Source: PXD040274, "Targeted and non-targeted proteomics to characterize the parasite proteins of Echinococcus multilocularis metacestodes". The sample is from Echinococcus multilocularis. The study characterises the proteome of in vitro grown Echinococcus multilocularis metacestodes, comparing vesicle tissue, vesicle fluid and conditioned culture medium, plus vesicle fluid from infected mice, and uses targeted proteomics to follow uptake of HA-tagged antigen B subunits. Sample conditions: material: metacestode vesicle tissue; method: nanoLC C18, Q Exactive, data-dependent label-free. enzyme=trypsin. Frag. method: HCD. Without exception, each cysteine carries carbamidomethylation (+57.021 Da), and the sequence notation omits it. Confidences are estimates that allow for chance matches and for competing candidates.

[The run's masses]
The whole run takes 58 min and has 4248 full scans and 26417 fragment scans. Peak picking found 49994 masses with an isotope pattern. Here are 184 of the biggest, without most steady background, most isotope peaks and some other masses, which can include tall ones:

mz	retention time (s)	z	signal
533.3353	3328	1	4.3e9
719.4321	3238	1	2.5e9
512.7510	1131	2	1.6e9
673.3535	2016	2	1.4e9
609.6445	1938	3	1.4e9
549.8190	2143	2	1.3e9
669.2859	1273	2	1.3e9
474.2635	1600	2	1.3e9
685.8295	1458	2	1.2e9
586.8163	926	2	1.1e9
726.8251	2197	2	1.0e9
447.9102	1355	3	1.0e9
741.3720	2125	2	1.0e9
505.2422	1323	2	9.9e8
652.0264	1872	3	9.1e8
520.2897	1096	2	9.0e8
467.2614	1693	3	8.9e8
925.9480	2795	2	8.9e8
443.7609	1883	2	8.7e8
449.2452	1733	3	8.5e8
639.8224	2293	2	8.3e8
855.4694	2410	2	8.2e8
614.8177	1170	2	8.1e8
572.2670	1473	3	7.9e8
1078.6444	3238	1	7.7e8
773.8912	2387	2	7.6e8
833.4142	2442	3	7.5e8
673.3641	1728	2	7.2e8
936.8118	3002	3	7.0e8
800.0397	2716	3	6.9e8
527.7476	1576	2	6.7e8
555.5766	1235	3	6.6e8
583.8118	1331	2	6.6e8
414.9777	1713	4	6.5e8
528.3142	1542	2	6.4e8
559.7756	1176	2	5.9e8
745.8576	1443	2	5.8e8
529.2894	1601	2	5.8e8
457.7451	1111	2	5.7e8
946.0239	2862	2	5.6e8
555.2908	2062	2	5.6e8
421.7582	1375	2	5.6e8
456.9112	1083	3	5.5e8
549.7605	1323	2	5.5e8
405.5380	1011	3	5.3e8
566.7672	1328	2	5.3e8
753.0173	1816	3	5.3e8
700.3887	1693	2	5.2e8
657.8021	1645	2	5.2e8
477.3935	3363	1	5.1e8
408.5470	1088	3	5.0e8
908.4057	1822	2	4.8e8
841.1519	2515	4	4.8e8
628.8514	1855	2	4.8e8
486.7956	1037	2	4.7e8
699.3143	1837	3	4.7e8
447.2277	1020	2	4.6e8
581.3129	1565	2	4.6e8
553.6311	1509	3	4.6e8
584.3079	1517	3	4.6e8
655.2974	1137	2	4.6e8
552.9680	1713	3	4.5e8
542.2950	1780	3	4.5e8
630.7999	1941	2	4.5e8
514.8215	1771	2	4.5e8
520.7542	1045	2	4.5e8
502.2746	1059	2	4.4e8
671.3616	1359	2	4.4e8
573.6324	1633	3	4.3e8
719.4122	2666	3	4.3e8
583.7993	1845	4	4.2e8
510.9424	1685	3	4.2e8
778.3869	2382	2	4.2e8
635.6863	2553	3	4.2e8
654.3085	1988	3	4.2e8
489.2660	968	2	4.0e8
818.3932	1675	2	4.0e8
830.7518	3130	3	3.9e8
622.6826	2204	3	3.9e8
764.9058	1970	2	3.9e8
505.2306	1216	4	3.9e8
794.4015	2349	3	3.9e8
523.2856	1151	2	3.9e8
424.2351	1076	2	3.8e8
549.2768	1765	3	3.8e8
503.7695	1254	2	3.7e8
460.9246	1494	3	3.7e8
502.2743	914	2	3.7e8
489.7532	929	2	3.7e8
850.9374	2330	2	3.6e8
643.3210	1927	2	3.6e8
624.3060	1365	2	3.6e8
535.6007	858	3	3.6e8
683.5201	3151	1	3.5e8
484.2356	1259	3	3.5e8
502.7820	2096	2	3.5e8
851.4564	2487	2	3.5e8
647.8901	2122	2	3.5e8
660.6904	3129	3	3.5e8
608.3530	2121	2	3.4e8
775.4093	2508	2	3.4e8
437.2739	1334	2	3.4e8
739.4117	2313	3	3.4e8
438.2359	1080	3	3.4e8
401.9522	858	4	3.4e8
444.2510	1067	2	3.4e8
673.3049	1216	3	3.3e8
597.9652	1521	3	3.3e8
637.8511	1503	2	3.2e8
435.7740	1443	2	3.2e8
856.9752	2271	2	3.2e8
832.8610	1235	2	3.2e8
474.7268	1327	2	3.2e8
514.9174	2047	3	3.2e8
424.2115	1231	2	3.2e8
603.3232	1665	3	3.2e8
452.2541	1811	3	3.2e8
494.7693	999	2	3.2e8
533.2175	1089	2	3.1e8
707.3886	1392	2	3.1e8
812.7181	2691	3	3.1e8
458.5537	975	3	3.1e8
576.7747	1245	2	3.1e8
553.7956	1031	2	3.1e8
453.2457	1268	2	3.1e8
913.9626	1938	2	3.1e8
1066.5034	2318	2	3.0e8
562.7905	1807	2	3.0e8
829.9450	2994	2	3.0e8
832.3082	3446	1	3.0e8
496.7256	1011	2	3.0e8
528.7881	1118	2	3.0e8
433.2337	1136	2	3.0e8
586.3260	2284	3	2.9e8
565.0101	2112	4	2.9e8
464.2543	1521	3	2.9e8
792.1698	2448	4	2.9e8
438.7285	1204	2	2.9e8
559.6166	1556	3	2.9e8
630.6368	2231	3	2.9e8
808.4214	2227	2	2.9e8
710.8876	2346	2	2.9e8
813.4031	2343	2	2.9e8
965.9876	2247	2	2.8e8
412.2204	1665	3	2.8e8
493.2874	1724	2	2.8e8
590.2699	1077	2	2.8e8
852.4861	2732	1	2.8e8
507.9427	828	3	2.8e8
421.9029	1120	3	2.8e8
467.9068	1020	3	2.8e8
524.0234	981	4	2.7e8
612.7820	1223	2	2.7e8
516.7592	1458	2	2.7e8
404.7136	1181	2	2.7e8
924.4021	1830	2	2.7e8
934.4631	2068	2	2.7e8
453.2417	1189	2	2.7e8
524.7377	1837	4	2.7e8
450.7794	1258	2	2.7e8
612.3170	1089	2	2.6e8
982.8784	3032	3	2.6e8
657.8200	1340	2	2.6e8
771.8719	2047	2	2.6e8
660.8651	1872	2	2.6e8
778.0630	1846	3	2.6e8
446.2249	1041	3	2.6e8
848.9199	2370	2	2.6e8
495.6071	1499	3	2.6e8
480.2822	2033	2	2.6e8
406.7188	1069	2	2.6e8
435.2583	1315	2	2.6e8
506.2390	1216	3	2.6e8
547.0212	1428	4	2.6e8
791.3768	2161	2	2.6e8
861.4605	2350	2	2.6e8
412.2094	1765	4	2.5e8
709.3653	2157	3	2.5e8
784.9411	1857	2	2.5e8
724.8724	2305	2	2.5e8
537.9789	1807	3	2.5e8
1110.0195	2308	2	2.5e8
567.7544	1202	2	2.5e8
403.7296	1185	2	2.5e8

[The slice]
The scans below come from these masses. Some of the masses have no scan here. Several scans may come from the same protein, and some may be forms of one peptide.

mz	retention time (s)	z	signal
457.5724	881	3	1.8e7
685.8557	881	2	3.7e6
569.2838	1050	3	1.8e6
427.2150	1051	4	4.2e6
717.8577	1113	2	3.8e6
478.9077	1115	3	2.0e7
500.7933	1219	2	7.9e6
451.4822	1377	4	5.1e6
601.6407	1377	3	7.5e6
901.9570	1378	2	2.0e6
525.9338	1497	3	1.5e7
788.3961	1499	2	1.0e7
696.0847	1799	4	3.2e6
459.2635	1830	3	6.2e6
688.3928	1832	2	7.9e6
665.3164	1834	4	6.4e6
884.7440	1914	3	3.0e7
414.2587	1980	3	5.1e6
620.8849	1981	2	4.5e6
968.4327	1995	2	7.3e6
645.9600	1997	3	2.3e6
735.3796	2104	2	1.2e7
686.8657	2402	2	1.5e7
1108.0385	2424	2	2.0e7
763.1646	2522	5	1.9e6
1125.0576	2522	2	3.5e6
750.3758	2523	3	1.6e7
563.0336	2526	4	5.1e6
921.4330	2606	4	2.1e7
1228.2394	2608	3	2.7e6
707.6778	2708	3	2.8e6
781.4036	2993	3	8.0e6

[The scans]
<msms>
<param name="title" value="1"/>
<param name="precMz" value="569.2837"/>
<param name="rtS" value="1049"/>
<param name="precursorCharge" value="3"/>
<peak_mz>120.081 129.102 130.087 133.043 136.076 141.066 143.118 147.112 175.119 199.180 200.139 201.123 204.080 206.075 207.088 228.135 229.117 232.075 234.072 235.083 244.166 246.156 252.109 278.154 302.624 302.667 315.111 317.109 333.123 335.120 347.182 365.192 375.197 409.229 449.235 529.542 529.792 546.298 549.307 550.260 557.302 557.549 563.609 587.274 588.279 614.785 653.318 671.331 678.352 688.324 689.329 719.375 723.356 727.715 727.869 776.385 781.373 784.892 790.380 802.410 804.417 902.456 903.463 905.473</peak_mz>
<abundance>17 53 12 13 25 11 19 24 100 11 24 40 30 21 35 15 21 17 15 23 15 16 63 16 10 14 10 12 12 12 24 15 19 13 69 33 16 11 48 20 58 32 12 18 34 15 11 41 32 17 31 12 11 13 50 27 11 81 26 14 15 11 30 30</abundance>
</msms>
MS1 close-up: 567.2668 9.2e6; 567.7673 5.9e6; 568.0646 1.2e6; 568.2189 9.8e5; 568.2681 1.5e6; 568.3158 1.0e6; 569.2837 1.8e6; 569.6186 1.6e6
Suggested sequence: HNLLESDVQSHRDR, probability 99%
Fragment assignments: {"y1": 175.119, "b2-NH3": 235.083, "b2": 252.109, "b3-H2O": 347.182, "b3": 365.192, "y7 2+": 449.235, "y9 2+": 550.260, "prec-NH3 3+": 563.609, "y10 2+": 614.785, "y11 2+": 671.331, "y12 2+": 727.869, "y13-NH3 2+": 776.385, "y6-NH3": 781.373, "y13 2+": 784.892}

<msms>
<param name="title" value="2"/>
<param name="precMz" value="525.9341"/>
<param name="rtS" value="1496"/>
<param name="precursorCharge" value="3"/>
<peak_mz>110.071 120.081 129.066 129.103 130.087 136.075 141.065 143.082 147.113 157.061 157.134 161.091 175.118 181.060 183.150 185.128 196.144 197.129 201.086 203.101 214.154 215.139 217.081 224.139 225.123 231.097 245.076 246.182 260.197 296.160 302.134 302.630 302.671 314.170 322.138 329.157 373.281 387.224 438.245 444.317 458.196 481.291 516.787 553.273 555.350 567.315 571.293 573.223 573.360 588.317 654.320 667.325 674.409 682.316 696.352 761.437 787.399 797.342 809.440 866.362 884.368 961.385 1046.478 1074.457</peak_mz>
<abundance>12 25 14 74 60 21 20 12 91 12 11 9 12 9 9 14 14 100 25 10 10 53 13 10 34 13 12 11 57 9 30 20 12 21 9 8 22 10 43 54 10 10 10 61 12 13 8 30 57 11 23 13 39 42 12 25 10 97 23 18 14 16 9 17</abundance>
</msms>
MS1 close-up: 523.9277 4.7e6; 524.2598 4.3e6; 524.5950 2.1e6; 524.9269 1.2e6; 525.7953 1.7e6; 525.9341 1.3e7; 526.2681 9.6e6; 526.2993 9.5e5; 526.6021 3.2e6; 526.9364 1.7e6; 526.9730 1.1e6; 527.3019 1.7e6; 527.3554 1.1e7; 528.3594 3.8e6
Suggested sequence: ELGRDEDSTEALLK, probability 99%
Fragment assignments: {"y1-H2O": 129.103, "y1-NH3": 130.087, "y1": 147.113, "AL-CO internal": 157.134, "AL internal": 185.128, "EA internal": 201.086, "TE-CO internal": 203.101, "a2": 215.139, "DE-CO internal": 217.081, "b2-H2O": 225.123, "TE internal": 231.097, "DE internal": 245.076, "y2": 260.197, "EAL-H2O internal": 296.160, "TEA internal": 302.134, "EAL internal": 314.170, "GRD internal": 329.157, "y3": 373.281, "b4-H2O": 438.245, "y4": 444.317, "GRDE internal": 458.196, "b5-H2O": 553.273, "y5-H2O": 555.350, "y5": 573.360, "y6": 674.409, "b6-H2O": 682.316, "y7": 761.437, "b7-H2O": 797.342, "b8-H2O": 884.368}

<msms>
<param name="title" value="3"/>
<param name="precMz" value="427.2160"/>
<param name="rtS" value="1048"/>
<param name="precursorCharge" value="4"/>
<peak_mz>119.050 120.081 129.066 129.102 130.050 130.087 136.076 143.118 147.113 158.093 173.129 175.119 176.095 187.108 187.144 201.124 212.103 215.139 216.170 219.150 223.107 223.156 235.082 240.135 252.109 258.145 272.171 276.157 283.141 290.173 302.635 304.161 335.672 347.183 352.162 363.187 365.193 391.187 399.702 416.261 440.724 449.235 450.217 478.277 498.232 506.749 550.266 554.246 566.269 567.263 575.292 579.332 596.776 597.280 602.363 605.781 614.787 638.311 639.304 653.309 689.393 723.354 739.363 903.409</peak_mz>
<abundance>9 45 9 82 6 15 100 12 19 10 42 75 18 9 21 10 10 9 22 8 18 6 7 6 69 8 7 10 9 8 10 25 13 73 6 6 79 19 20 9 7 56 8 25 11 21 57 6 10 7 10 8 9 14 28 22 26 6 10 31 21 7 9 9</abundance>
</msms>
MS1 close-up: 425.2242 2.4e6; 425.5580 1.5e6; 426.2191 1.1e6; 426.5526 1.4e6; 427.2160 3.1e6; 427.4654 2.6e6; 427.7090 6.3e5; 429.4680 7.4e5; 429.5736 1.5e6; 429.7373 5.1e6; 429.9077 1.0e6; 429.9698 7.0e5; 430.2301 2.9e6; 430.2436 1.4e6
The same neutral mass as scan 1, at another charge and at about the same time. Shared peaks include that scan's b2, b3, y1, y7 2+, y9 2+ and y10 2+.
Suggested sequence: HNLLESDVQSHRDR, probability 99%
Fragment assignments: {"y1-NH3": 158.093, "y1": 175.119, "b2-NH3": 235.082, "b2": 252.109, "b5 2+": 304.161, "y5 2+": 335.672, "b3-H2O": 347.183, "b3": 365.193, "y6-NH3 2+": 391.187, "y6 2+": 399.702, "y7-NH3 2+": 440.724, "y7 2+": 449.235, "b4": 478.277, "y8-NH3 2+": 498.232, "y8 2+": 506.749, "y9 2+": 550.266, "y10-H2O 2+": 605.781, "y10 2+": 614.787, "y5-NH3": 653.309}

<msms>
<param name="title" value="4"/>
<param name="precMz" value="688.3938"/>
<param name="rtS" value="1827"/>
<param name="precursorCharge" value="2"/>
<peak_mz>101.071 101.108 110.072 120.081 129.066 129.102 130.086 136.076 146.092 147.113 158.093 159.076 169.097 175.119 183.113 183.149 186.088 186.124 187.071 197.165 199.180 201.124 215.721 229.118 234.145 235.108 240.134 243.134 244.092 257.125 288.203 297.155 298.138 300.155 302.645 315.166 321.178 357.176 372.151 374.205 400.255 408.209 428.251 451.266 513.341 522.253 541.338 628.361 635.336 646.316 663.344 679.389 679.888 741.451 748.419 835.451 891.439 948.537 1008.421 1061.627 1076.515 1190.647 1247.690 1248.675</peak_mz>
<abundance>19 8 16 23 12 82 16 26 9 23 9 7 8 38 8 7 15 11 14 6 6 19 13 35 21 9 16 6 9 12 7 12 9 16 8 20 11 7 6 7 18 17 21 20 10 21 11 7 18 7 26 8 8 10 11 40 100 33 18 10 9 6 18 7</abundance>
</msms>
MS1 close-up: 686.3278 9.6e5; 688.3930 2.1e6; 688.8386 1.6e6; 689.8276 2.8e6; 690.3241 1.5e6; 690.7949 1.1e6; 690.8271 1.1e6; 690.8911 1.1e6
Suggested sequence: KGEILSLLNSSSK, probability 99%
Fragment assignments: {"a1": 101.108, "y1-H2O": 129.102, "y1-NH3": 130.086, "y1": 147.113, "b2-NH3": 169.097, "b2": 186.124, "y2": 234.145, "b3-H2O": 297.155, "b3-NH3": 298.138, "b3": 315.166, "y3": 321.178, "a4": 400.255, "y4": 408.209, "b4": 428.251, "a5": 513.341, "y5": 522.253, "b5": 541.338, "b6": 628.361, "y6": 635.336, "prec-H2O 2+": 679.389, "prec-NH3 2+": 679.888, "b7": 741.451, "y7": 748.419, "y8": 835.451, "y9": 948.537, "y10": 1061.627, "y12": 1247.690}
Probable co-eluting peptide: LDAGQPMPDYLR/2 at m/z 688.34, with y1 175.119, b2 229.118, y2 288.203, b3 300.155, b4 357.176, y3 451.266, y5 663.344, y7 891.439, y9 1076.515

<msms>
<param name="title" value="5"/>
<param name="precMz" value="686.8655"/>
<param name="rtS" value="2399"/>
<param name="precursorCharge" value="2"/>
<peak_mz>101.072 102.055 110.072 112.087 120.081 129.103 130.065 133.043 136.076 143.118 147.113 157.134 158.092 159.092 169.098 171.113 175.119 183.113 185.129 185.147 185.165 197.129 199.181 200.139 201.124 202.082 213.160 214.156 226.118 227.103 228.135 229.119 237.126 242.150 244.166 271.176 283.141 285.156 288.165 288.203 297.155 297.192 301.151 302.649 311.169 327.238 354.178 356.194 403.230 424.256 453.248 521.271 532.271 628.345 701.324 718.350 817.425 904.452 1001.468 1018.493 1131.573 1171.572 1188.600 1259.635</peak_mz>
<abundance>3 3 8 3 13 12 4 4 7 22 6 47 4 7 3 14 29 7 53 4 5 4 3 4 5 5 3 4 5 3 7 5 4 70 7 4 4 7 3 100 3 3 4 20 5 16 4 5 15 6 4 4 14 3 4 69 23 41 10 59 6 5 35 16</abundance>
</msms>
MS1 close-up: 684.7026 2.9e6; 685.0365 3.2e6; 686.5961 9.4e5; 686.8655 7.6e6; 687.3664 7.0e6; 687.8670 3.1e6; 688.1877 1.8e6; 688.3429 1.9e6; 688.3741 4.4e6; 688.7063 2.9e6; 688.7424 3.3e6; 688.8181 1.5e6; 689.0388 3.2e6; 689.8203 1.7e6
Suggested sequence: IAGLNSVWEDLR, probability 99%
Fragment assignments: {"immonium E": 102.055, "immonium R-NH3": 112.087, "GL-CO internal": 143.118, "a2": 157.134, "y1-NH3": 158.092, "immonium W": 159.092, "GL internal": 171.113, "y1": 175.119, "b2": 185.129, "LN-CO internal": 200.139, "DL-CO internal": 201.124, "NS internal": 202.082, "a3": 214.156, "LN internal": 228.135, "DL internal": 229.119, "b3": 242.150, "y2-NH3": 271.176, "NSV-H2O internal": 283.141, "GLN internal": 285.156, "y2": 288.203, "NSV internal": 301.151, "AGLN internal": 356.194, "y3": 403.230, "y4": 532.271, "y5-NH3": 701.324, "y5": 718.350, "y6": 817.425, "y7": 904.452, "y8-NH3": 1001.468, "y8": 1018.493, "y9": 1131.573, "y10-NH3": 1171.572, "y10": 1188.600, "y11": 1259.635}

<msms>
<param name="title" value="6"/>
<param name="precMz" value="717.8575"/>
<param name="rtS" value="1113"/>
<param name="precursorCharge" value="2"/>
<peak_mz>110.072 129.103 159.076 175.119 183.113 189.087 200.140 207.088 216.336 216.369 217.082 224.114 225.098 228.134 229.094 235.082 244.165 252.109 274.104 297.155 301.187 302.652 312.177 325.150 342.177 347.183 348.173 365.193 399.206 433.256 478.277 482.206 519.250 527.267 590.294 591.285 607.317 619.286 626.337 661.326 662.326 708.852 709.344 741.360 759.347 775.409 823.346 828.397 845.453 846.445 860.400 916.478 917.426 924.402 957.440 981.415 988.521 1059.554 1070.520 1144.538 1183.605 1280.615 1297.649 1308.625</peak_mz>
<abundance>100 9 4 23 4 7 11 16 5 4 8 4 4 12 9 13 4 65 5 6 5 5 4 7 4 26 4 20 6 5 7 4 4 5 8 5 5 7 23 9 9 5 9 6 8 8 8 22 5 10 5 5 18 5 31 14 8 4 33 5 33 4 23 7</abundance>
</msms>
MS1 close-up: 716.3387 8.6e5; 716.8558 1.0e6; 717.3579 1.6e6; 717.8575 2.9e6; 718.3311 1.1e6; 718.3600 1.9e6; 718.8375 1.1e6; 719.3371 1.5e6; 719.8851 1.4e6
Relative to scan 1, this peptide measures about 271.13 Da lighter. Recurring here: that scan's b2, b3 and y1.
Suggested sequence: HNLLESDVQSHR, probability 99%
Fragment assignments: {"immonium H": 110.072, "y1": 175.119, "ES-CO internal": 189.087, "NL-CO internal": 200.140, "SH-H2O internal": 207.088, "ES internal": 217.082, "a2": 224.114, "SH internal": 225.098, "NL internal": 228.134, "b2-NH3": 235.082, "b2": 252.109, "y2": 312.177, "b3-H2O": 347.183, "b3": 365.193, "y3": 399.206, "b4": 478.277, "y4": 527.267, "b5-NH3": 590.294, "b5": 607.317, "y5": 626.337, "prec-H2O 2+": 708.852, "prec-NH3 2+": 709.344, "y6": 741.360, "y7": 828.397, "y8": 957.440, "y9": 1070.520, "y10": 1183.605, "y11-NH3": 1280.615, "y11": 1297.649}

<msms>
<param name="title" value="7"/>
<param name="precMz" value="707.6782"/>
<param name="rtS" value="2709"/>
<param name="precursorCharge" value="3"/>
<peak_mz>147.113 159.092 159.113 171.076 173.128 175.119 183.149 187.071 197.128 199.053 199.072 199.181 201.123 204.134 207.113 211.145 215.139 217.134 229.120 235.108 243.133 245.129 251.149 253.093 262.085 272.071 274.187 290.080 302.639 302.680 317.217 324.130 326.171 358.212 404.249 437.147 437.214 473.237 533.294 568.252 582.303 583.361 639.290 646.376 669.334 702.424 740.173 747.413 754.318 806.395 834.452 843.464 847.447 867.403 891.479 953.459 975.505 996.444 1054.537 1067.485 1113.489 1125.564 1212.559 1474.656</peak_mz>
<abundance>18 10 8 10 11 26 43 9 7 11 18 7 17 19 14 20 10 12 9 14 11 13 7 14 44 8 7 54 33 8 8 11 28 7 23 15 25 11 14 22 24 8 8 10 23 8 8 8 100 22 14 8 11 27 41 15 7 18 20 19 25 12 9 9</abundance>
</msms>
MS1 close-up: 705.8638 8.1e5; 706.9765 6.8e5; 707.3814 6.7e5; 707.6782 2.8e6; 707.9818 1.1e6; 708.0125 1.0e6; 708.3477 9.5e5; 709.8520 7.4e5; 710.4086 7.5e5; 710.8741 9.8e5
Suggested sequence: HDALMADIEAYGSTIESLGK, probability 99%
Fragment assignments: {"y1": 147.113, "y3 2+": 159.113, "SL-CO internal": 173.128, "DA internal": 187.071, "TI-H2O internal": 197.128, "SL internal": 201.123, "y2": 204.134, "AY-CO internal": 207.113, "TI internal": 215.139, "DI internal": 229.120, "AY internal": 235.108, "IE internal": 243.133, "b2": 253.093, "y3": 317.217, "b3": 324.130, "y4": 404.249, "b4": 437.214, "y5": 533.294, "b5": 568.252, "b6": 639.290, "y6": 646.376, "b7": 754.318, "y8": 834.452, "b8": 867.403, "y9": 891.479, "b9": 996.444, "y10": 1054.537, "b10": 1067.485, "y11": 1125.564}

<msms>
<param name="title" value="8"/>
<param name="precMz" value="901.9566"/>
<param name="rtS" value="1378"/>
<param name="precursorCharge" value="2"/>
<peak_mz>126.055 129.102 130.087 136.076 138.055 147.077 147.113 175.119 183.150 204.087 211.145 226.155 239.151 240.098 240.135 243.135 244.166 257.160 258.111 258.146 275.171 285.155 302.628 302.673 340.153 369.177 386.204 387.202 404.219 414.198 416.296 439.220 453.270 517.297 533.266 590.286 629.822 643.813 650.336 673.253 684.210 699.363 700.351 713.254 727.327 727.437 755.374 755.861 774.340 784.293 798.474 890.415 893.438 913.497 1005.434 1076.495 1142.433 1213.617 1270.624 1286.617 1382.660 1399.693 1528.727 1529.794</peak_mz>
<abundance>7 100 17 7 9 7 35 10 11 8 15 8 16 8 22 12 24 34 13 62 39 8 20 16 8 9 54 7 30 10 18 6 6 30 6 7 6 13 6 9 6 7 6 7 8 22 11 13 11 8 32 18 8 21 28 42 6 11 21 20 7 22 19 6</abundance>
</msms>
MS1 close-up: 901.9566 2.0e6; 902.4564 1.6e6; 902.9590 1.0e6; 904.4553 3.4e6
Suggested sequence: FKQEGHYDAPILEQK, probability 99%
Fragment assignments: {"y1-H2O": 129.102, "y1-NH3": 130.087, "immonium Y": 136.076, "y1": 147.113, "PI-CO internal": 183.150, "PI internal": 211.145, "LE internal": 243.135, "y2-H2O": 257.160, "y2-NH3": 258.146, "y2": 275.171, "y3-H2O": 386.204, "b3-NH3": 387.202, "y3": 404.219, "PILE internal": 453.270, "y4": 517.297, "b4": 533.266, "b5": 590.286, "b11 2+": 643.813, "b12 2+": 700.351, "y6": 727.437, "y13-H2O 2+": 755.374, "b13-H2O 2+": 755.861, "y7": 798.474, "b7": 890.415, "prec-NH3 2+": 893.438, "y8": 913.497, "b8": 1005.434, "b9": 1076.495, "y10": 1213.617, "y11": 1270.624, "b11": 1286.617, "b12-NH3": 1382.660, "b12": 1399.693, "b13": 1528.727}

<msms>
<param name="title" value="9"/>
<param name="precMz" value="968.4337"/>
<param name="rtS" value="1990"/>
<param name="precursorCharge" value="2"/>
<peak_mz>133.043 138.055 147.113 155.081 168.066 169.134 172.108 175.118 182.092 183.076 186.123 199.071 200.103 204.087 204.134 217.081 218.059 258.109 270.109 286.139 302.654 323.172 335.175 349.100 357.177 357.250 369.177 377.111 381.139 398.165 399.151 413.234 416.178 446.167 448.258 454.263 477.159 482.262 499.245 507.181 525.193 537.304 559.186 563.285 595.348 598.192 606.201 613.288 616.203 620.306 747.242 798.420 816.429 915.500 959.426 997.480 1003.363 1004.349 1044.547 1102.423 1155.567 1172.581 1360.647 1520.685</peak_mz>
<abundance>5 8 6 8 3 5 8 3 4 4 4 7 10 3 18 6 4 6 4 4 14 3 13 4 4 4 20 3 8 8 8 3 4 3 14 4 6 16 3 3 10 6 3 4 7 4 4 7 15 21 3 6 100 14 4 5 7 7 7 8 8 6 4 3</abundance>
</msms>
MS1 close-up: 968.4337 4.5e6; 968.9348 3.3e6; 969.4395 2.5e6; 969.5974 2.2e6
Suggested sequence: QASECGMQEVPVGDLMGK, probability 99%
Fragment assignments: {"immonium C(cam)": 133.043, "y1": 147.113, "a2": 172.108, "b2-H2O": 182.092, "b2-NH3": 183.076, "y2-H2O": 186.123, "SE-H2O internal": 199.071, "b2": 200.103, "y2": 204.134, "SE internal": 217.081, "CG internal": 218.059, "QE internal": 258.109, "b3-NH3": 270.109, "GDL internal": 286.139, "y3": 335.175, "CGM internal": 349.100, "QEV internal": 357.177, "PVGD internal": 369.177, "SEC internal": 377.111, "b4-H2O": 398.165, "b4-NH3": 399.151, "b4": 416.178, "GMQE internal": 446.167, "y4": 448.258, "CGMQ internal": 477.159, "PVGDL internal": 482.262, "b5-NH3": 559.186, "y5": 563.285, "b6-NH3": 616.203, "y6": 620.306, "b7-NH3": 747.242, "y8-H2O": 798.420, "y8": 816.429, "y9": 915.500, "prec-H2O 2+": 959.426, "b9-H2O": 1003.363, "b9-NH3": 1004.349, "y10": 1044.547, "b10-H2O": 1102.423, "y11-NH3": 1155.567, "y13": 1360.647, "y14": 1520.685}

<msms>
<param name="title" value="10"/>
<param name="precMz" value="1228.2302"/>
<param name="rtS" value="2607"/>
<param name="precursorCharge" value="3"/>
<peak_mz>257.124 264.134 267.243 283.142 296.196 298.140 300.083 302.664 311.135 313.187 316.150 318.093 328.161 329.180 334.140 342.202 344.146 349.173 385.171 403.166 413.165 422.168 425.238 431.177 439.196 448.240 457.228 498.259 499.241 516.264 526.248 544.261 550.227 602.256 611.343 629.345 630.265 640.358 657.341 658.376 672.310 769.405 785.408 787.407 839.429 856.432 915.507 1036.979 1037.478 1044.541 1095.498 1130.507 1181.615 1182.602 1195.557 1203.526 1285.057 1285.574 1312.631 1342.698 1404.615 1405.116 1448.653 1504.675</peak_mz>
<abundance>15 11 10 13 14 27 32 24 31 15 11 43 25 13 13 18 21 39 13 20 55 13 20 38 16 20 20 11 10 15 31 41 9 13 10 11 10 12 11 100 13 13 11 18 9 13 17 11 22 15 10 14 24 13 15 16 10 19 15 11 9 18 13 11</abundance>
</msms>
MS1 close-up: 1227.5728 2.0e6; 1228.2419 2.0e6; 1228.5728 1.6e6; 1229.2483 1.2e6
Suggested sequence: LLDDSLQAQQYFADASEAESWMHEKEPLVDSK picked at isotope +2, probability 75%; LLDDSLQAQQ(deam)YFADASEAESWMHEKEPLVDSK picked at isotope +1, probability 5%; LLDDSLQAQ(deam)QYFADASEAESWMHEKEPLVDSK picked at isotope +1, probability 5%
Either deamidation, or the instrument picked a heavier isotope.
Fragment assignments, taking the likeliest candidate: {"QQ internal": 257.124, "YF-CO internal": 283.142, "DSL-H2O internal": 298.140, "DDS-H2O internal": 300.083, "YF internal": 311.135, "LQA internal": 313.187, "DSL internal": 316.150, "DDS internal": 318.093, "QAQ internal": 328.161, "SLQ internal": 329.180, "FAD internal": 334.140, "b3": 342.202, "LDD internal": 344.146, "y3": 349.173, "PLVD internal": 425.238, "LDDS internal": 431.177, "QYF internal": 439.196, "y4": 448.240, "b4": 457.228, "a5": 516.264, "b5-H2O": 526.248, "b5": 544.261, "a6": 629.345, "y6-H2O": 640.358, "b6": 657.341, "y6": 658.376, "y7-H2O": 769.405, "b7": 785.408, "y7": 787.407, "b8-NH3": 839.429, "b8": 856.432, "y8": 915.507, "y18 2+": 1036.979, "y18 2+ isotope": 1037.478, "y9": 1044.541, "y10": 1181.615, "y21 2+": 1203.526, "y22 2+": 1285.057, "y11": 1312.631, "y24-NH3 2+": 1404.615, "y24-NH3 2+ isotope": 1405.116, "y25 2+": 1448.653}

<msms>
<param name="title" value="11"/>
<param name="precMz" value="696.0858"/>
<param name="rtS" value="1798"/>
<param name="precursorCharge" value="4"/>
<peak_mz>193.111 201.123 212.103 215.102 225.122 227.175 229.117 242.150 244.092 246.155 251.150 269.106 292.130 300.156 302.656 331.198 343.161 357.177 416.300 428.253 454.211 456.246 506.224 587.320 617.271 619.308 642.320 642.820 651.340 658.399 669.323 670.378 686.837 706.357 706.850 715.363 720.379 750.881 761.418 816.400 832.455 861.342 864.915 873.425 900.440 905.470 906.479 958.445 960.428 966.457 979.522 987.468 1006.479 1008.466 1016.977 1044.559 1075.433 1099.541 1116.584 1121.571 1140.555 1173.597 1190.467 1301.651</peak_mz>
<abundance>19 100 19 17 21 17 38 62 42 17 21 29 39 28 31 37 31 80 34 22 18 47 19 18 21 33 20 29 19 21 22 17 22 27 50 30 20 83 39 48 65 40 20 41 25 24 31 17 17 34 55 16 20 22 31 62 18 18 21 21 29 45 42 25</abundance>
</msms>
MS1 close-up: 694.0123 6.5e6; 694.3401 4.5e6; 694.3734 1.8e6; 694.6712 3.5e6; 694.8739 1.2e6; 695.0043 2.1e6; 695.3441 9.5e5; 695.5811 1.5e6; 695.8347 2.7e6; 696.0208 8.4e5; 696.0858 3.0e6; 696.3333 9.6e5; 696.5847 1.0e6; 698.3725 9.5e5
Suggested sequence: IQDVYQTGENMAQQGHFASEEIRK picked at isotope +2, probability 99%
Fragment assignments: {"DV internal": 215.102, "b2-NH3": 225.122, "b2": 242.150, "QD internal": 244.092, "YQ internal": 292.130, "QDV internal": 343.161, "b3": 357.177, "y3": 416.300, "a4": 428.253, "b4": 456.246, "QDVY internal": 506.224, "b5": 619.308, "y11-H2O 2+": 642.320, "y11-NH3 2+": 642.820, "y11 2+": 651.340, "y12-H2O 2+": 706.357, "y12-NH3 2+": 706.850, "y12 2+": 715.363, "y13 2+": 750.881, "y6": 761.418, "y14 2+": 816.400, "y7": 832.455, "y15-NH3 2+": 864.915, "y15 2+": 873.425, "y17 2+": 966.457, "y8": 979.522, "y18-NH3 2+": 1008.466, "y18 2+": 1016.977, "y9-NH3": 1099.541, "y9": 1116.584, "y10": 1173.597, "y11": 1301.651}

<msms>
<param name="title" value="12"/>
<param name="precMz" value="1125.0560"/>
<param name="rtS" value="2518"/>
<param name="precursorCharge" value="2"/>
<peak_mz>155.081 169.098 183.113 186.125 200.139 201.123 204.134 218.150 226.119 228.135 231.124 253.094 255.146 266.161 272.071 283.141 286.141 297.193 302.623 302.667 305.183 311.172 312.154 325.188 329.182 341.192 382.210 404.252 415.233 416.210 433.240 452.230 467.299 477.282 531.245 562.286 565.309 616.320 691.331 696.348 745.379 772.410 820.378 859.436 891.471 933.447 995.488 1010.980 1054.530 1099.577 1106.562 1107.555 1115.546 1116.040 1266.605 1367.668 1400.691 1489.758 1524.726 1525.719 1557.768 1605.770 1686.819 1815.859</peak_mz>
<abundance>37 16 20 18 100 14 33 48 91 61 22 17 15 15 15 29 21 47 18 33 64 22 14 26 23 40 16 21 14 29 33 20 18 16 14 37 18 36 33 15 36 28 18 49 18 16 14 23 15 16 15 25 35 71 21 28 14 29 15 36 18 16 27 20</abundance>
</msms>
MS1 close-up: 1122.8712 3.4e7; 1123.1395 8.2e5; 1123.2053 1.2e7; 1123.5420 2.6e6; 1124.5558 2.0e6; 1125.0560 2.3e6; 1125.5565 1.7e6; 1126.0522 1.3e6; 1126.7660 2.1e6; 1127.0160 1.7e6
Against scan 7, this peptide measures about 128.08 Da heavier. Recurring here: that scan's y2, y4, y9 and y10. Shifted by that mass: that scan's b4 to 565.309 (b5 here), b5 to 696.348 (b6 here), b8 to 995.488 (b9 here).
Suggested sequence: KHDALMADIEAYGSTIESLGK, probability 90%
Fragment assignments: {"y2-H2O": 186.125, "y2": 204.134, "b2": 266.161, "y4": 404.252, "b4": 452.230, "b5": 565.309, "b6": 696.348, "y9": 891.471, "b9": 995.488, "y10": 1054.530, "y11-H2O": 1107.555, "prec-H2O 2+": 1116.040}
Probable co-eluting peptide: NLTSDLDALRESLEEEQSAK/2 at m/z 1124.55, with y2 218.150, b2 228.135, y3 305.183, b3 329.182, b4 416.210, y4 433.240, y5 562.286, y8 933.447, b10 1099.577, b14 1557.768, b15 1686.819, b16 1815.859

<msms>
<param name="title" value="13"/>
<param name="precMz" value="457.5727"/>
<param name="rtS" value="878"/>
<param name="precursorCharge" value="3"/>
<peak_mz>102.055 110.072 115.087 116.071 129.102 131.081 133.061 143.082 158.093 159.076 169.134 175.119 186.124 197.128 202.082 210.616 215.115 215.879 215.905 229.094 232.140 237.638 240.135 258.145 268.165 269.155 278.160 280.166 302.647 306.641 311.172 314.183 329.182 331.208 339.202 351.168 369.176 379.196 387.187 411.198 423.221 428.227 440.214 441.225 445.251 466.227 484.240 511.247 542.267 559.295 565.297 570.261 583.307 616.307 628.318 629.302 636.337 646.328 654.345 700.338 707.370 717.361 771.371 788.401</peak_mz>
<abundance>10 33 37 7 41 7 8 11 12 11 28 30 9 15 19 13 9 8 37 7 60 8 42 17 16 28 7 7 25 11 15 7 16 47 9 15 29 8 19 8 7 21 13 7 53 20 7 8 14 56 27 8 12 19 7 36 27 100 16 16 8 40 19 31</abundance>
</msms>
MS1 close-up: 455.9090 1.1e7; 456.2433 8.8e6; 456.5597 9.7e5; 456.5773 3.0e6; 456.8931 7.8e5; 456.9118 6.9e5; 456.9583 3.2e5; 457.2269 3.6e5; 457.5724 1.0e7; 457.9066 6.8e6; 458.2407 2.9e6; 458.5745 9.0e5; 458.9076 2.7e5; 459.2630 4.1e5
Suggested sequence: EKEPVAASNNVGR, probability 99%
Fragment assignments: {"a1": 102.055, "AA-CO internal": 115.087, "AS-CO internal": 131.081, "AA internal": 143.082, "y1-NH3": 158.093, "AS internal": 159.076, "PV-CO internal": 169.134, "y1": 175.119, "PV internal": 197.128, "SN internal": 202.082, "y2-NH3": 215.115, "NN internal": 229.094, "y2": 232.140, "b2-H2O": 240.135, "b2": 258.145, "PVA internal": 268.165, "y3-NH3": 314.183, "VAAS internal": 329.182, "y3": 331.208, "PVAA internal": 339.202, "b3-H2O": 369.176, "b3": 387.187, "y4-NH3": 428.227, "y4": 445.251, "b4-H2O": 466.227, "b4": 484.240, "y5-NH3": 542.267, "y5": 559.295, "b5-H2O": 565.297, "b5": 583.307, "y6-H2O": 628.318, "y6-NH3": 629.302, "b6-H2O": 636.337, "y6": 646.328, "b6": 654.345, "y7-NH3": 700.338, "b7-H2O": 707.370, "y7": 717.361, "y8-NH3": 771.371, "y8": 788.401}

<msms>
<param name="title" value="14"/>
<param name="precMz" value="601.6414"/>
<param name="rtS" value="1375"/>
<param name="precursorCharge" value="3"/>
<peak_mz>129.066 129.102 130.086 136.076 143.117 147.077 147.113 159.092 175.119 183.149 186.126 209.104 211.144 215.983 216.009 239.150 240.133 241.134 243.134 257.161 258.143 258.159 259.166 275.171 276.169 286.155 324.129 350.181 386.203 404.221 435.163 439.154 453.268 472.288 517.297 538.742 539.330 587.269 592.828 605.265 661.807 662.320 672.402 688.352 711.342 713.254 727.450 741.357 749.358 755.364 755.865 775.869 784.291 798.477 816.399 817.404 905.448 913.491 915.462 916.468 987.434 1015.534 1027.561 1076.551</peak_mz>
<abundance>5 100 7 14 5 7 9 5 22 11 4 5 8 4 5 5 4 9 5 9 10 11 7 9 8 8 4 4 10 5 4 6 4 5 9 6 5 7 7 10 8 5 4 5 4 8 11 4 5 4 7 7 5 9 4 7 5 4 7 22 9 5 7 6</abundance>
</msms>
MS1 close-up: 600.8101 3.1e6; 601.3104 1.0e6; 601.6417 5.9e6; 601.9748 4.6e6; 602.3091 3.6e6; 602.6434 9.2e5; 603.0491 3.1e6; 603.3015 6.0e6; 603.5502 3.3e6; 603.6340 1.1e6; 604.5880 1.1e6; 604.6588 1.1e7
The same neutral mass as scan 8, at another charge and at about the same time. Recurring here: that scan's y1, y2, y3, y4, y7 and y8.
Suggested sequence: FKQEGHYDAPILEQK, probability 99%
Fragment assignments: {"y1-H2O": 129.102, "y1-NH3": 130.086, "immonium Y": 136.076, "y1": 147.113, "y2-H2O": 257.161, "y2-NH3": 258.143, "b2-H2O": 258.159, "y2": 275.171, "b2": 276.169, "EGH internal": 324.129, "y3-H2O": 386.203, "y3": 404.221, "PILE internal": 453.268, "y4": 517.297, "b9 2+": 538.742, "b10 2+": 587.269, "y13-H2O 2+": 755.364, "b13-H2O 2+": 755.865, "y7": 798.477, "y8": 913.491, "b8-H2O": 987.434, "y9": 1076.551}

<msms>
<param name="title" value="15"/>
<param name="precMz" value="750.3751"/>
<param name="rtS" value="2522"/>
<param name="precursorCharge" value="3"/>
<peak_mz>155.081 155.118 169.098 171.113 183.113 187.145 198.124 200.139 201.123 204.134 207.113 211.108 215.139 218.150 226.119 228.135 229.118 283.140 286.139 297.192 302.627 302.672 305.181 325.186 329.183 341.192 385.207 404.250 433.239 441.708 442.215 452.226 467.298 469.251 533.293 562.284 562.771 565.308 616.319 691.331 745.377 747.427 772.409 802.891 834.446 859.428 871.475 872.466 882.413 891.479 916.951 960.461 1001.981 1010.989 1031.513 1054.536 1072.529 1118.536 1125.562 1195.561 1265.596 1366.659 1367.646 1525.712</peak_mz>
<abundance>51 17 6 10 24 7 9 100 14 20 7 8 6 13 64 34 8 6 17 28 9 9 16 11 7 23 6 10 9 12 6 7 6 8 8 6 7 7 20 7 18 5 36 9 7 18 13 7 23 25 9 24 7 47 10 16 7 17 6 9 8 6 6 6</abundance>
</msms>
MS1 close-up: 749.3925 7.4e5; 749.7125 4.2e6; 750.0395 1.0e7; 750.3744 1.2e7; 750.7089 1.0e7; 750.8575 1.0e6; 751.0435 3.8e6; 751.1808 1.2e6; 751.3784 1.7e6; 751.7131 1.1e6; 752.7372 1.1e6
The same neutral mass as scan 12, at another charge and at about the same time. Recurring here: scan 12's b4, b5, y2, y4, y9 and y10.
Suggested sequence: KHDALMADIEAYGSTIESLGK, probability 99%
Fragment assignments: {"y2": 204.134, "y4": 404.250, "b8 2+": 441.708, "b4": 452.226, "y5": 533.293, "b10 2+": 562.771, "b5": 565.308, "y7": 747.427, "y8": 834.446, "b8": 882.413, "y9": 891.479, "y10": 1054.536, "y11": 1125.562, "b11": 1195.561}
Probable co-eluting peptide: GPAVGIDLGTTFSCVGVFQHGK/3 at m/z 749.71, with b2 155.081, b3 226.119, b4 325.186, y3 341.192, y4 469.251, y5 616.319, y7 772.409, y8 871.475, y9 1031.513, y10 1118.536, y12 1366.659

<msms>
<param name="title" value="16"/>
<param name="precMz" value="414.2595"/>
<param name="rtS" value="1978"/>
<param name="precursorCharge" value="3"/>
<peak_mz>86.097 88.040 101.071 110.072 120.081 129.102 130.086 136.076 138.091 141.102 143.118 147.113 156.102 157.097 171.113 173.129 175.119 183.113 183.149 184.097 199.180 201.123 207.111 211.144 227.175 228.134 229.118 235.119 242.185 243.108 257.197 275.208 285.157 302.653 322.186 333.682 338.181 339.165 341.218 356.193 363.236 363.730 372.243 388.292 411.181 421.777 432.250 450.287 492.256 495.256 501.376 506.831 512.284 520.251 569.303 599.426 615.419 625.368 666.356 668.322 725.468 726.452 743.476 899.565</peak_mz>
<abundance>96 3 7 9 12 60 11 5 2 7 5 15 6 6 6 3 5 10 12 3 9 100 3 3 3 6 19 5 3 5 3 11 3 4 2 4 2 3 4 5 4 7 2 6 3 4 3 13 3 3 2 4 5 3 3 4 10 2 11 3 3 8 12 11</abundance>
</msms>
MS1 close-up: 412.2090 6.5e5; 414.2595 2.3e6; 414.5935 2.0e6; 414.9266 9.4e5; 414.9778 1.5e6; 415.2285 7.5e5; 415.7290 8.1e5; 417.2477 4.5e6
Suggested sequence: DLIGVQNLIKK, probability 99%
Fragment assignments: {"immonium L/I": 86.097, "a1": 88.040, "immonium Q": 101.071, "y1-H2O": 129.102, "y1-NH3": 130.086, "IG-CO internal": 143.118, "y1": 147.113, "GV internal": 157.097, "IG internal": 171.113, "LI-CO internal": 199.180, "a2": 201.123, "LI internal": 227.175, "VQ internal": 228.134, "b2": 229.118, "IK internal": 242.185, "QN internal": 243.108, "y2-H2O": 257.197, "y2": 275.208, "GVQ internal": 285.157, "NLI internal": 341.218, "QNL internal": 356.193, "y6-NH3 2+": 363.730, "y6 2+": 372.243, "y3": 388.292, "y7 2+": 421.777, "y8 2+": 450.287, "y4": 501.376, "y9 2+": 506.831, "y5": 615.419, "y6-NH3": 726.452, "y6": 743.476, "y8": 899.565}
Probable co-eluting peptide: CLHSIGLPLPHEGVK/4 at m/z 414.98, with b3 411.181, y5 569.303, y6 666.356, b6 668.322

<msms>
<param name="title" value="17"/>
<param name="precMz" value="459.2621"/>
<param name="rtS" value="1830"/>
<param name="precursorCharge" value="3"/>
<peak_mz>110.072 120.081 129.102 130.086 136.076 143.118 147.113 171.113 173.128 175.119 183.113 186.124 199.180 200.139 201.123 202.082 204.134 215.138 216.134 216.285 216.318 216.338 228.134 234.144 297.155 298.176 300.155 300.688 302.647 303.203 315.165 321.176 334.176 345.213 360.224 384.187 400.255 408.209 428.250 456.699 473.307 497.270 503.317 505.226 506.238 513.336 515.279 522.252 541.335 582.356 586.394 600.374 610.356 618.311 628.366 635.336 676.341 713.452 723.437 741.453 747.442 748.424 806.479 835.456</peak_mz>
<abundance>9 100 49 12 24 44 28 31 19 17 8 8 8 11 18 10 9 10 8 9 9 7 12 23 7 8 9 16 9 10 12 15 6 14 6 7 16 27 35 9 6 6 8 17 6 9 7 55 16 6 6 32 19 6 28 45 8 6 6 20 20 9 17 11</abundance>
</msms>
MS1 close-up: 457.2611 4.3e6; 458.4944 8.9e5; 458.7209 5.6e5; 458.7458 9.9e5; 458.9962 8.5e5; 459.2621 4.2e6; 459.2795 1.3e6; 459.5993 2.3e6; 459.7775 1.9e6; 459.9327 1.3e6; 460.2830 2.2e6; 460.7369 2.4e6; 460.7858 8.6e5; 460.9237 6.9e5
The same neutral mass as scan 4, in a different charge state and at about the same time. Shared peaks include that scan's y1, y2, y3, y4, y5, y6, y7 and y8.
Suggested sequence: KGEILSLLNSSSK, probability 90%
Fragment assignments: {"y1-H2O": 129.102, "y1-NH3": 130.086, "y1": 147.113, "b2": 186.124, "y2-H2O": 216.134, "y2": 234.144, "b3-H2O": 297.155, "GEI internal": 300.155, "b3": 315.165, "y3": 321.176, "a4": 400.255, "y4": 408.209, "b4": 428.250, "y5-NH3": 505.226, "a5": 513.336, "y5": 522.252, "b5": 541.335, "a6": 600.374, "b6-H2O": 610.356, "y6-NH3": 618.311, "b6": 628.366, "y6": 635.336, "a7": 713.452, "b7-H2O": 723.437, "b7": 741.453, "y7": 748.424, "y8": 835.456}

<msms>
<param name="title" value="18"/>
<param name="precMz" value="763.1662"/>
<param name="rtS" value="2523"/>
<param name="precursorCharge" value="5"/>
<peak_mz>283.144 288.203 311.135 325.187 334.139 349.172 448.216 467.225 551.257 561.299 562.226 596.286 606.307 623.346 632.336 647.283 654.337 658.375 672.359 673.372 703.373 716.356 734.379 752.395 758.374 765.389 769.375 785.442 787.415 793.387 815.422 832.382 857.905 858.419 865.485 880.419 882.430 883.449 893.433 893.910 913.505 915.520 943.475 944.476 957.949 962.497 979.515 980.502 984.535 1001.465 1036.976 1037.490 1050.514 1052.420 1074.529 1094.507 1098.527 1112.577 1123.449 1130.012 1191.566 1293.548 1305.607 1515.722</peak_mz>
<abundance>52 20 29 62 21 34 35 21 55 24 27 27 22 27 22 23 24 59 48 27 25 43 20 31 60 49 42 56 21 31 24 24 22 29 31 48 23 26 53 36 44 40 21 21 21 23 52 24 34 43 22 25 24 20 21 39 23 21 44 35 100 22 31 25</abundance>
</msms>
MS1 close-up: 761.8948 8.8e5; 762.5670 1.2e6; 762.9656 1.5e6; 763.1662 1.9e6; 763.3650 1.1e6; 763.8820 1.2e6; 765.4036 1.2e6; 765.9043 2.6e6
Suggested sequence: KLLDDSLQAQQYFADASEAESWMHEKEPLVDSK picked at isotope +3, probability 90%; KLLDDSLQAQQ(deam)YFADASEAESWMHEKEPLVDSK picked at isotope +2, probability 5%
Either deamidation, or the instrument picked a heavier isotope.
Fragment assignments, taking the likeliest candidate: {"FAD internal": 334.139, "y3": 349.172, "b6-H2O": 654.337, "y6": 658.375, "b6": 672.359, "b7": 785.442, "y7": 787.415, "y13 2+": 793.387, "y14 2+": 857.905, "y15 2+": 893.433, "b8": 913.505, "y8": 915.520, "y16 2+": 957.949, "b9": 984.535, "y17 2+": 1001.465, "y18 2+": 1036.976, "y19 2+": 1094.507, "b10": 1112.577, "y20 2+": 1130.012, "b23-H2O 2+": 1305.607}

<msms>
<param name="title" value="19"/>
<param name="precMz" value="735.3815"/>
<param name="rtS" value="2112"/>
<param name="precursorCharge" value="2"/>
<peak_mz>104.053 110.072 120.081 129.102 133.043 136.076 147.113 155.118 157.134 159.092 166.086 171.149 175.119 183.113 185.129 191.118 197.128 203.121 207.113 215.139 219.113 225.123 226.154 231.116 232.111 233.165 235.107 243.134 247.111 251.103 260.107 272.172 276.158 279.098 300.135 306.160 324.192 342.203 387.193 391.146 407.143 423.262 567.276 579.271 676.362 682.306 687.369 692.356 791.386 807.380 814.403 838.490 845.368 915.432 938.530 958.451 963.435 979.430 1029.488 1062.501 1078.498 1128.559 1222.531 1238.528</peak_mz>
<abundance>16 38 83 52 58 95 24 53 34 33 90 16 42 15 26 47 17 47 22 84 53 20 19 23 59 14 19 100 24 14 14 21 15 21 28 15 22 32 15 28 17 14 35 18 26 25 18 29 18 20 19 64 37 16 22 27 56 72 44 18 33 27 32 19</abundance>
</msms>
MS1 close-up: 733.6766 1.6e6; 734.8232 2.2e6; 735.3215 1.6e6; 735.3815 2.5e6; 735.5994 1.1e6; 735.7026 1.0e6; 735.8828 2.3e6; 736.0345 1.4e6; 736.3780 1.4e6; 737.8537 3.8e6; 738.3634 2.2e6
Suggested sequence: ELVVALYDYQEK, probability 99%
Fragment assignments: {"y1-H2O": 129.102, "immonium Y": 136.076, "y1": 147.113, "a2": 215.139, "b2-H2O": 225.123, "b2": 243.134, "y2": 276.158, "b3-H2O": 324.192, "b3": 342.203, "b4-H2O": 423.262, "y4": 567.276, "y5": 682.306, "y6": 845.368, "y7": 958.451, "y8": 1029.488, "y9": 1128.559}
Probable co-eluting peptide: VM(ox)CVGDDIAWMR/2 at m/z 734.82, with y1 175.119, b2 247.111, y2 306.160, b3 407.143, y5 676.362, y6 791.386, y8 963.435, y9 1062.501, y10 1222.531

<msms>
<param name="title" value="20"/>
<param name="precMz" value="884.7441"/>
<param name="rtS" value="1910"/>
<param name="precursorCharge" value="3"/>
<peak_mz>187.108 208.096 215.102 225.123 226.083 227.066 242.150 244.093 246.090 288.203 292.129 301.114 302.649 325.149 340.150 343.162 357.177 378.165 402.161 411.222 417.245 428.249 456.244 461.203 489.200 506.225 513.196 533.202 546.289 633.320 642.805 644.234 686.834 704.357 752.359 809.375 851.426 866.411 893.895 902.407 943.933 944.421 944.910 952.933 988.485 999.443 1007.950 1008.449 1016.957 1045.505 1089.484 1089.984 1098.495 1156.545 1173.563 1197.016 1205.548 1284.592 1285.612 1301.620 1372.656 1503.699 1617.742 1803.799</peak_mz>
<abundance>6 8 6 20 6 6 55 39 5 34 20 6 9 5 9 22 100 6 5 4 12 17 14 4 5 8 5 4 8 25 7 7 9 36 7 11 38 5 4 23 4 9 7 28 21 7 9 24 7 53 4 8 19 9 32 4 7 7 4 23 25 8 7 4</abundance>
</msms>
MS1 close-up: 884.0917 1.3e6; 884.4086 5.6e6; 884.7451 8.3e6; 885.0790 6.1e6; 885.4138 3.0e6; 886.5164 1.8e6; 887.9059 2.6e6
Suggested sequence: IQDVYQTGENMAQQGHFASEEIR picked at isotope +1, probability 99%
Fragment assignments: {"DV-CO internal": 187.108, "DV internal": 215.102, "b2-NH3": 225.123, "b2": 242.150, "QD internal": 244.093, "NM internal": 246.090, "y2": 288.203, "YQ internal": 292.129, "GEN internal": 301.114, "b3-NH3": 340.150, "QDV internal": 343.162, "b3": 357.177, "DVY internal": 378.165, "TGEN internal": 402.161, "y3": 417.245, "a4": 428.249, "b4": 456.244, "QDVY internal": 506.225, "y4": 546.289, "y5": 633.320, "y11-NH3 2+": 642.805, "y12 2+": 686.834, "y6": 704.357, "y13 2+": 752.359, "y14 2+": 809.375, "y7": 851.426, "y16-NH3 2+": 893.895, "y16 2+": 902.407, "y17-H2O 2+": 943.933, "y17-NH3 2+": 944.421, "y17 2+": 952.933, "y8": 988.485, "y18-H2O 2+": 1007.950, "y18-NH3 2+": 1008.449, "y18 2+": 1016.957, "y9": 1045.505, "y19-H2O 2+": 1089.484, "y19-NH3 2+": 1089.984, "y19 2+": 1098.495, "y10-NH3": 1156.545, "y10": 1173.563, "y21-NH3 2+": 1197.016, "y21 2+": 1205.548, "y11-NH3": 1284.592, "y11": 1301.620, "y12": 1372.656, "y13": 1503.699, "y14": 1617.742, "y16": 1803.799}

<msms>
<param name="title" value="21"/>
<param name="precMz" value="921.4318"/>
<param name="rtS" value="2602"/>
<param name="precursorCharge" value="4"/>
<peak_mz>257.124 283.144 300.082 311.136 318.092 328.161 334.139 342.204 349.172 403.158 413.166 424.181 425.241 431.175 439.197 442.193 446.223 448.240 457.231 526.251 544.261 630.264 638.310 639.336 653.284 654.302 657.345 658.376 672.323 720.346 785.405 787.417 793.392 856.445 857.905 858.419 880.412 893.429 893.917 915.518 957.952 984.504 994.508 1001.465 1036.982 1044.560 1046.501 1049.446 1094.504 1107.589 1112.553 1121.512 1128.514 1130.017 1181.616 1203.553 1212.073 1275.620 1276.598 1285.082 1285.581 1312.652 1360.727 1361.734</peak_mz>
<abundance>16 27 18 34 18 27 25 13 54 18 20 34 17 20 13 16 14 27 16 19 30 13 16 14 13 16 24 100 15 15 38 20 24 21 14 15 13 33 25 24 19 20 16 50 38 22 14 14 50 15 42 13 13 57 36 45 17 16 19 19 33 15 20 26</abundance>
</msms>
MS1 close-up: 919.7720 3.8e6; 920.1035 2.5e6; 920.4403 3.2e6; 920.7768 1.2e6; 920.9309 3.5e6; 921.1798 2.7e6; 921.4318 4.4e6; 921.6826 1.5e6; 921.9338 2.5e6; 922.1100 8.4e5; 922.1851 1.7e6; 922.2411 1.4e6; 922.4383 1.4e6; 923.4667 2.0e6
Suggested sequence: LLDDSLQAQQYFADASEAESWMHEKEPLVDSK picked at isotope +2, probability 99%
Fragment assignments: {"QQ internal": 257.124, "DDS-H2O internal": 300.082, "DDS internal": 318.092, "QAQ internal": 328.161, "FAD internal": 334.139, "b3": 342.204, "y3": 349.172, "PLVD internal": 425.241, "LDDS internal": 431.175, "QYF internal": 439.197, "y4": 448.240, "b4": 457.231, "b5-H2O": 526.251, "b5": 544.261, "b6-H2O": 639.336, "b6": 657.345, "y6": 658.376, "b7": 785.405, "y7": 787.417, "y13 2+": 793.392, "b8": 856.445, "y14 2+": 857.905, "y15 2+": 893.429, "y8": 915.518, "y16 2+": 957.952, "b9": 984.504, "y17 2+": 1001.465, "y18 2+": 1036.982, "y9": 1044.560, "y27 3+": 1046.501, "y19 2+": 1094.504, "b10": 1112.553, "y20-NH3 2+": 1121.512, "y20 2+": 1130.017, "y10": 1181.616, "y21 2+": 1203.553, "b11": 1275.620, "y22 2+": 1285.082, "y22 2+ isotope": 1285.581, "y11": 1312.652}

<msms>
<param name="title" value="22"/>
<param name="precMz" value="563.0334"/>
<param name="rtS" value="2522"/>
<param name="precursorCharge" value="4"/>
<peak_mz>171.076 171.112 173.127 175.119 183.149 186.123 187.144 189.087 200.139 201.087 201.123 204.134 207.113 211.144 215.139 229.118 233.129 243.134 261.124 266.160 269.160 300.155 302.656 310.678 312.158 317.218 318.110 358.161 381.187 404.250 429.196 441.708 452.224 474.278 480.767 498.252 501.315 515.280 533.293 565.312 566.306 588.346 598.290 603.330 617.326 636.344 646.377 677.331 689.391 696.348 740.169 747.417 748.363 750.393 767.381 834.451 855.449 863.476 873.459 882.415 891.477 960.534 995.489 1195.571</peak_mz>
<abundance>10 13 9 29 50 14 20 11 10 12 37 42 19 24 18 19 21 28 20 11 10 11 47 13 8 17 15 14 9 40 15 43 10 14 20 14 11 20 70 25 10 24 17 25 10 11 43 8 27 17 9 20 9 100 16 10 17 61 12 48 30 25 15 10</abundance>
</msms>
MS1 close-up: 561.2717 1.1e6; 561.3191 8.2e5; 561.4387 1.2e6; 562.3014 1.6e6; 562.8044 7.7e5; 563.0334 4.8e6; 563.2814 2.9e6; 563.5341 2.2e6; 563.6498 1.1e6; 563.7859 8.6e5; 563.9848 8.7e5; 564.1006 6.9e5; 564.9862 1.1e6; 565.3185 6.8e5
The same neutral mass as scan 15, in a different charge state and at about the same time. Shared peaks include scan 15's b8 2+, b11, y2, y4, y5, y7, y8 and y9.
Suggested sequence: KHDALMADIEAYGSTIESLGK, probability 99%
Fragment assignments: {"y2-H2O": 186.123, "y2": 204.134, "b2": 266.160, "DAL internal": 300.155, "y3": 317.218, "MAD internal": 318.110, "DIE internal": 358.161, "b3": 381.187, "y4": 404.250, "ADIE internal": 429.196, "b8 2+": 441.708, "b4": 452.224, "b9 2+": 498.252, "y5-H2O": 515.280, "y5": 533.293, "b5": 565.312, "b11 2+": 598.290, "y6": 646.377, "b6": 696.348, "y7": 747.417, "b7": 767.381, "y8": 834.451, "y9-H2O": 873.459, "b8": 882.415, "y9": 891.477, "b9": 995.489, "b11": 1195.571}

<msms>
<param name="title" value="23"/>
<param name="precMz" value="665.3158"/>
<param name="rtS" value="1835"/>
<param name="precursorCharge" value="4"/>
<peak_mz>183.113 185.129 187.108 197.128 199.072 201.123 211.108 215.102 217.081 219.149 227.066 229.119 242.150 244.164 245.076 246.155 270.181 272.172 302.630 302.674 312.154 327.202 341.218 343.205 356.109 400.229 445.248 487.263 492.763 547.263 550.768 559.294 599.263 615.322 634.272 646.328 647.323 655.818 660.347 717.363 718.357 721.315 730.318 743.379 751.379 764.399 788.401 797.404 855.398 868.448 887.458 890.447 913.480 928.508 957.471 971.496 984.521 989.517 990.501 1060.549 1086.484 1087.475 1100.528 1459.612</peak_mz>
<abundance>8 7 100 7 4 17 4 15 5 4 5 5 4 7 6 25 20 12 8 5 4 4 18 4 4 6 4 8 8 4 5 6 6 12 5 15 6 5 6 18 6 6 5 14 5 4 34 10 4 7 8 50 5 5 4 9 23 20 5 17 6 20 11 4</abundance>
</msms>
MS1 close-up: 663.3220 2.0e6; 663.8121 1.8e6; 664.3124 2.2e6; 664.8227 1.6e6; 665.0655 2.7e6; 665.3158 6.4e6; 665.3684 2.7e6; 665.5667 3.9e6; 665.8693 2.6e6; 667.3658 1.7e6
Suggested sequence: DVEDEEDWIREKEPVAASNNVGR picked at isotope +1, probability 90%
Fragment assignments: {"a2": 187.108, "b2": 215.102, "VAA internal": 242.150, "y4": 445.248, "y10 2+": 492.763, "y5": 559.294, "y6": 646.328, "y7": 717.363, "y8": 788.401, "y16 2+": 913.480, "y10": 984.521}

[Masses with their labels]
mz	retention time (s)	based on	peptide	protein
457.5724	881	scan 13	EKEPVAASNNVGR	Spectrin alpha actinin (A0A087VZH0)
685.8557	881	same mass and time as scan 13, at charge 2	EKEPVAASNNVGR	Spectrin alpha actinin (A0A087VZH0)
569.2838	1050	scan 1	HNLLESDVQSHRDR	Spectrin alpha actinin (A0A087VZH0)
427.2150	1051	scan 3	HNLLESDVQSHRDR	Spectrin alpha actinin (A0A087VZH0)
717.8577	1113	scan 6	HNLLESDVQSHR	Spectrin alpha actinin (A0A087VZH0)
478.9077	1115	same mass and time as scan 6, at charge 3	HNLLESDVQSHR	Spectrin alpha actinin (A0A087VZH0)
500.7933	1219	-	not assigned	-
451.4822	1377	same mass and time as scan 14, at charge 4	FKQEGHYDAPILEQK	Spectrin alpha actinin (A0A087VZH0)
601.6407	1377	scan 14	FKQEGHYDAPILEQK	Spectrin alpha actinin (A0A087VZH0)
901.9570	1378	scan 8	FKQEGHYDAPILEQK	Spectrin alpha actinin (A0A087VZH0)
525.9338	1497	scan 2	ELGRDEDSTEALLK	Spectrin alpha actinin (A0A087VZH0)
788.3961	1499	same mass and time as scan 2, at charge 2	ELGRDEDSTEALLK	Spectrin alpha actinin (A0A087VZH0)
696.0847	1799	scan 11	IQDVYQTGENMAQQGHFASEEIRK picked at isotope +2	Spectrin alpha actinin (A0A087VZH0)
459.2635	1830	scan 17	KGEILSLLNSSSK	Spectrin alpha actinin (A0A087VZH0)
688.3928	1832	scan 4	KGEILSLLNSSSK	Spectrin alpha actinin (A0A087VZH0)
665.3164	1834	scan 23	DVEDEEDWIREKEPVAASNNVGR picked at isotope +1	Spectrin alpha actinin (A0A087VZH0)
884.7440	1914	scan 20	IQDVYQTGENMAQQGHFASEEIR picked at isotope +1	Spectrin alpha actinin (A0A087VZH0)
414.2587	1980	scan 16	DLIGVQNLIKK	Spectrin alpha actinin (A0A087VZH0)
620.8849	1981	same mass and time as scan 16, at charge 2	DLIGVQNLIKK	Spectrin alpha actinin (A0A087VZH0)
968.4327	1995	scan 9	QASECGMQEVPVGDLMGK	Spectrin alpha actinin (A0A087VZH0)
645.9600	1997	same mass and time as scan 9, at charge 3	QASECGMQEVPVGDLMGK	Spectrin alpha actinin (A0A087VZH0)
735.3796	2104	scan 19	ELVVALYDYQEK	Spectrin alpha actinin (A0A087VZH0)
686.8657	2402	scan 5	IAGLNSVWEDLR	Spectrin alpha actinin (A0A087VZH0)
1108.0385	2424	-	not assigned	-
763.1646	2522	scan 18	KLLDDSLQAQQYFADASEAESWMHEKEPLVDSK picked at isotope +3	Spectrin alpha actinin (A0A087VZH0)
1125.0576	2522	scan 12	KHDALMADIEAYGSTIESLGK	Spectrin alpha actinin (A0A087VZH0)
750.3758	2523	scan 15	KHDALMADIEAYGSTIESLGK	Spectrin alpha actinin (A0A087VZH0)
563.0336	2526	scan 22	KHDALMADIEAYGSTIESLGK	Spectrin alpha actinin (A0A087VZH0)
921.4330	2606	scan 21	LLDDSLQAQQYFADASEAESWMHEKEPLVDSK picked at isotope +2	Spectrin alpha actinin (A0A087VZH0)
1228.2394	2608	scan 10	LLDDSLQAQQYFADASEAESWMHEKEPLVDSK picked at isotope +2 (uncertain)	Spectrin alpha actinin (A0A087VZH0)
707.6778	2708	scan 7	HDALMADIEAYGSTIESLGK	Spectrin alpha actinin (A0A087VZH0)
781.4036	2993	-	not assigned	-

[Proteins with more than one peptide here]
- Scans 1, 2, 3, 4, 5, 6, 7, 8, 9, 10, 11, 12, 13, 14, 15, 16, 17, 18, 19, 20, 21, 22 and 23: 17 peptides of Spectrin alpha actinin (EmuJ_000151600, A0A087VZH0). These scans cover residues 736-749, 760-774, 808-841, 856-879, 881-892, 900-997 and 1006-1018 of its 2430 residues.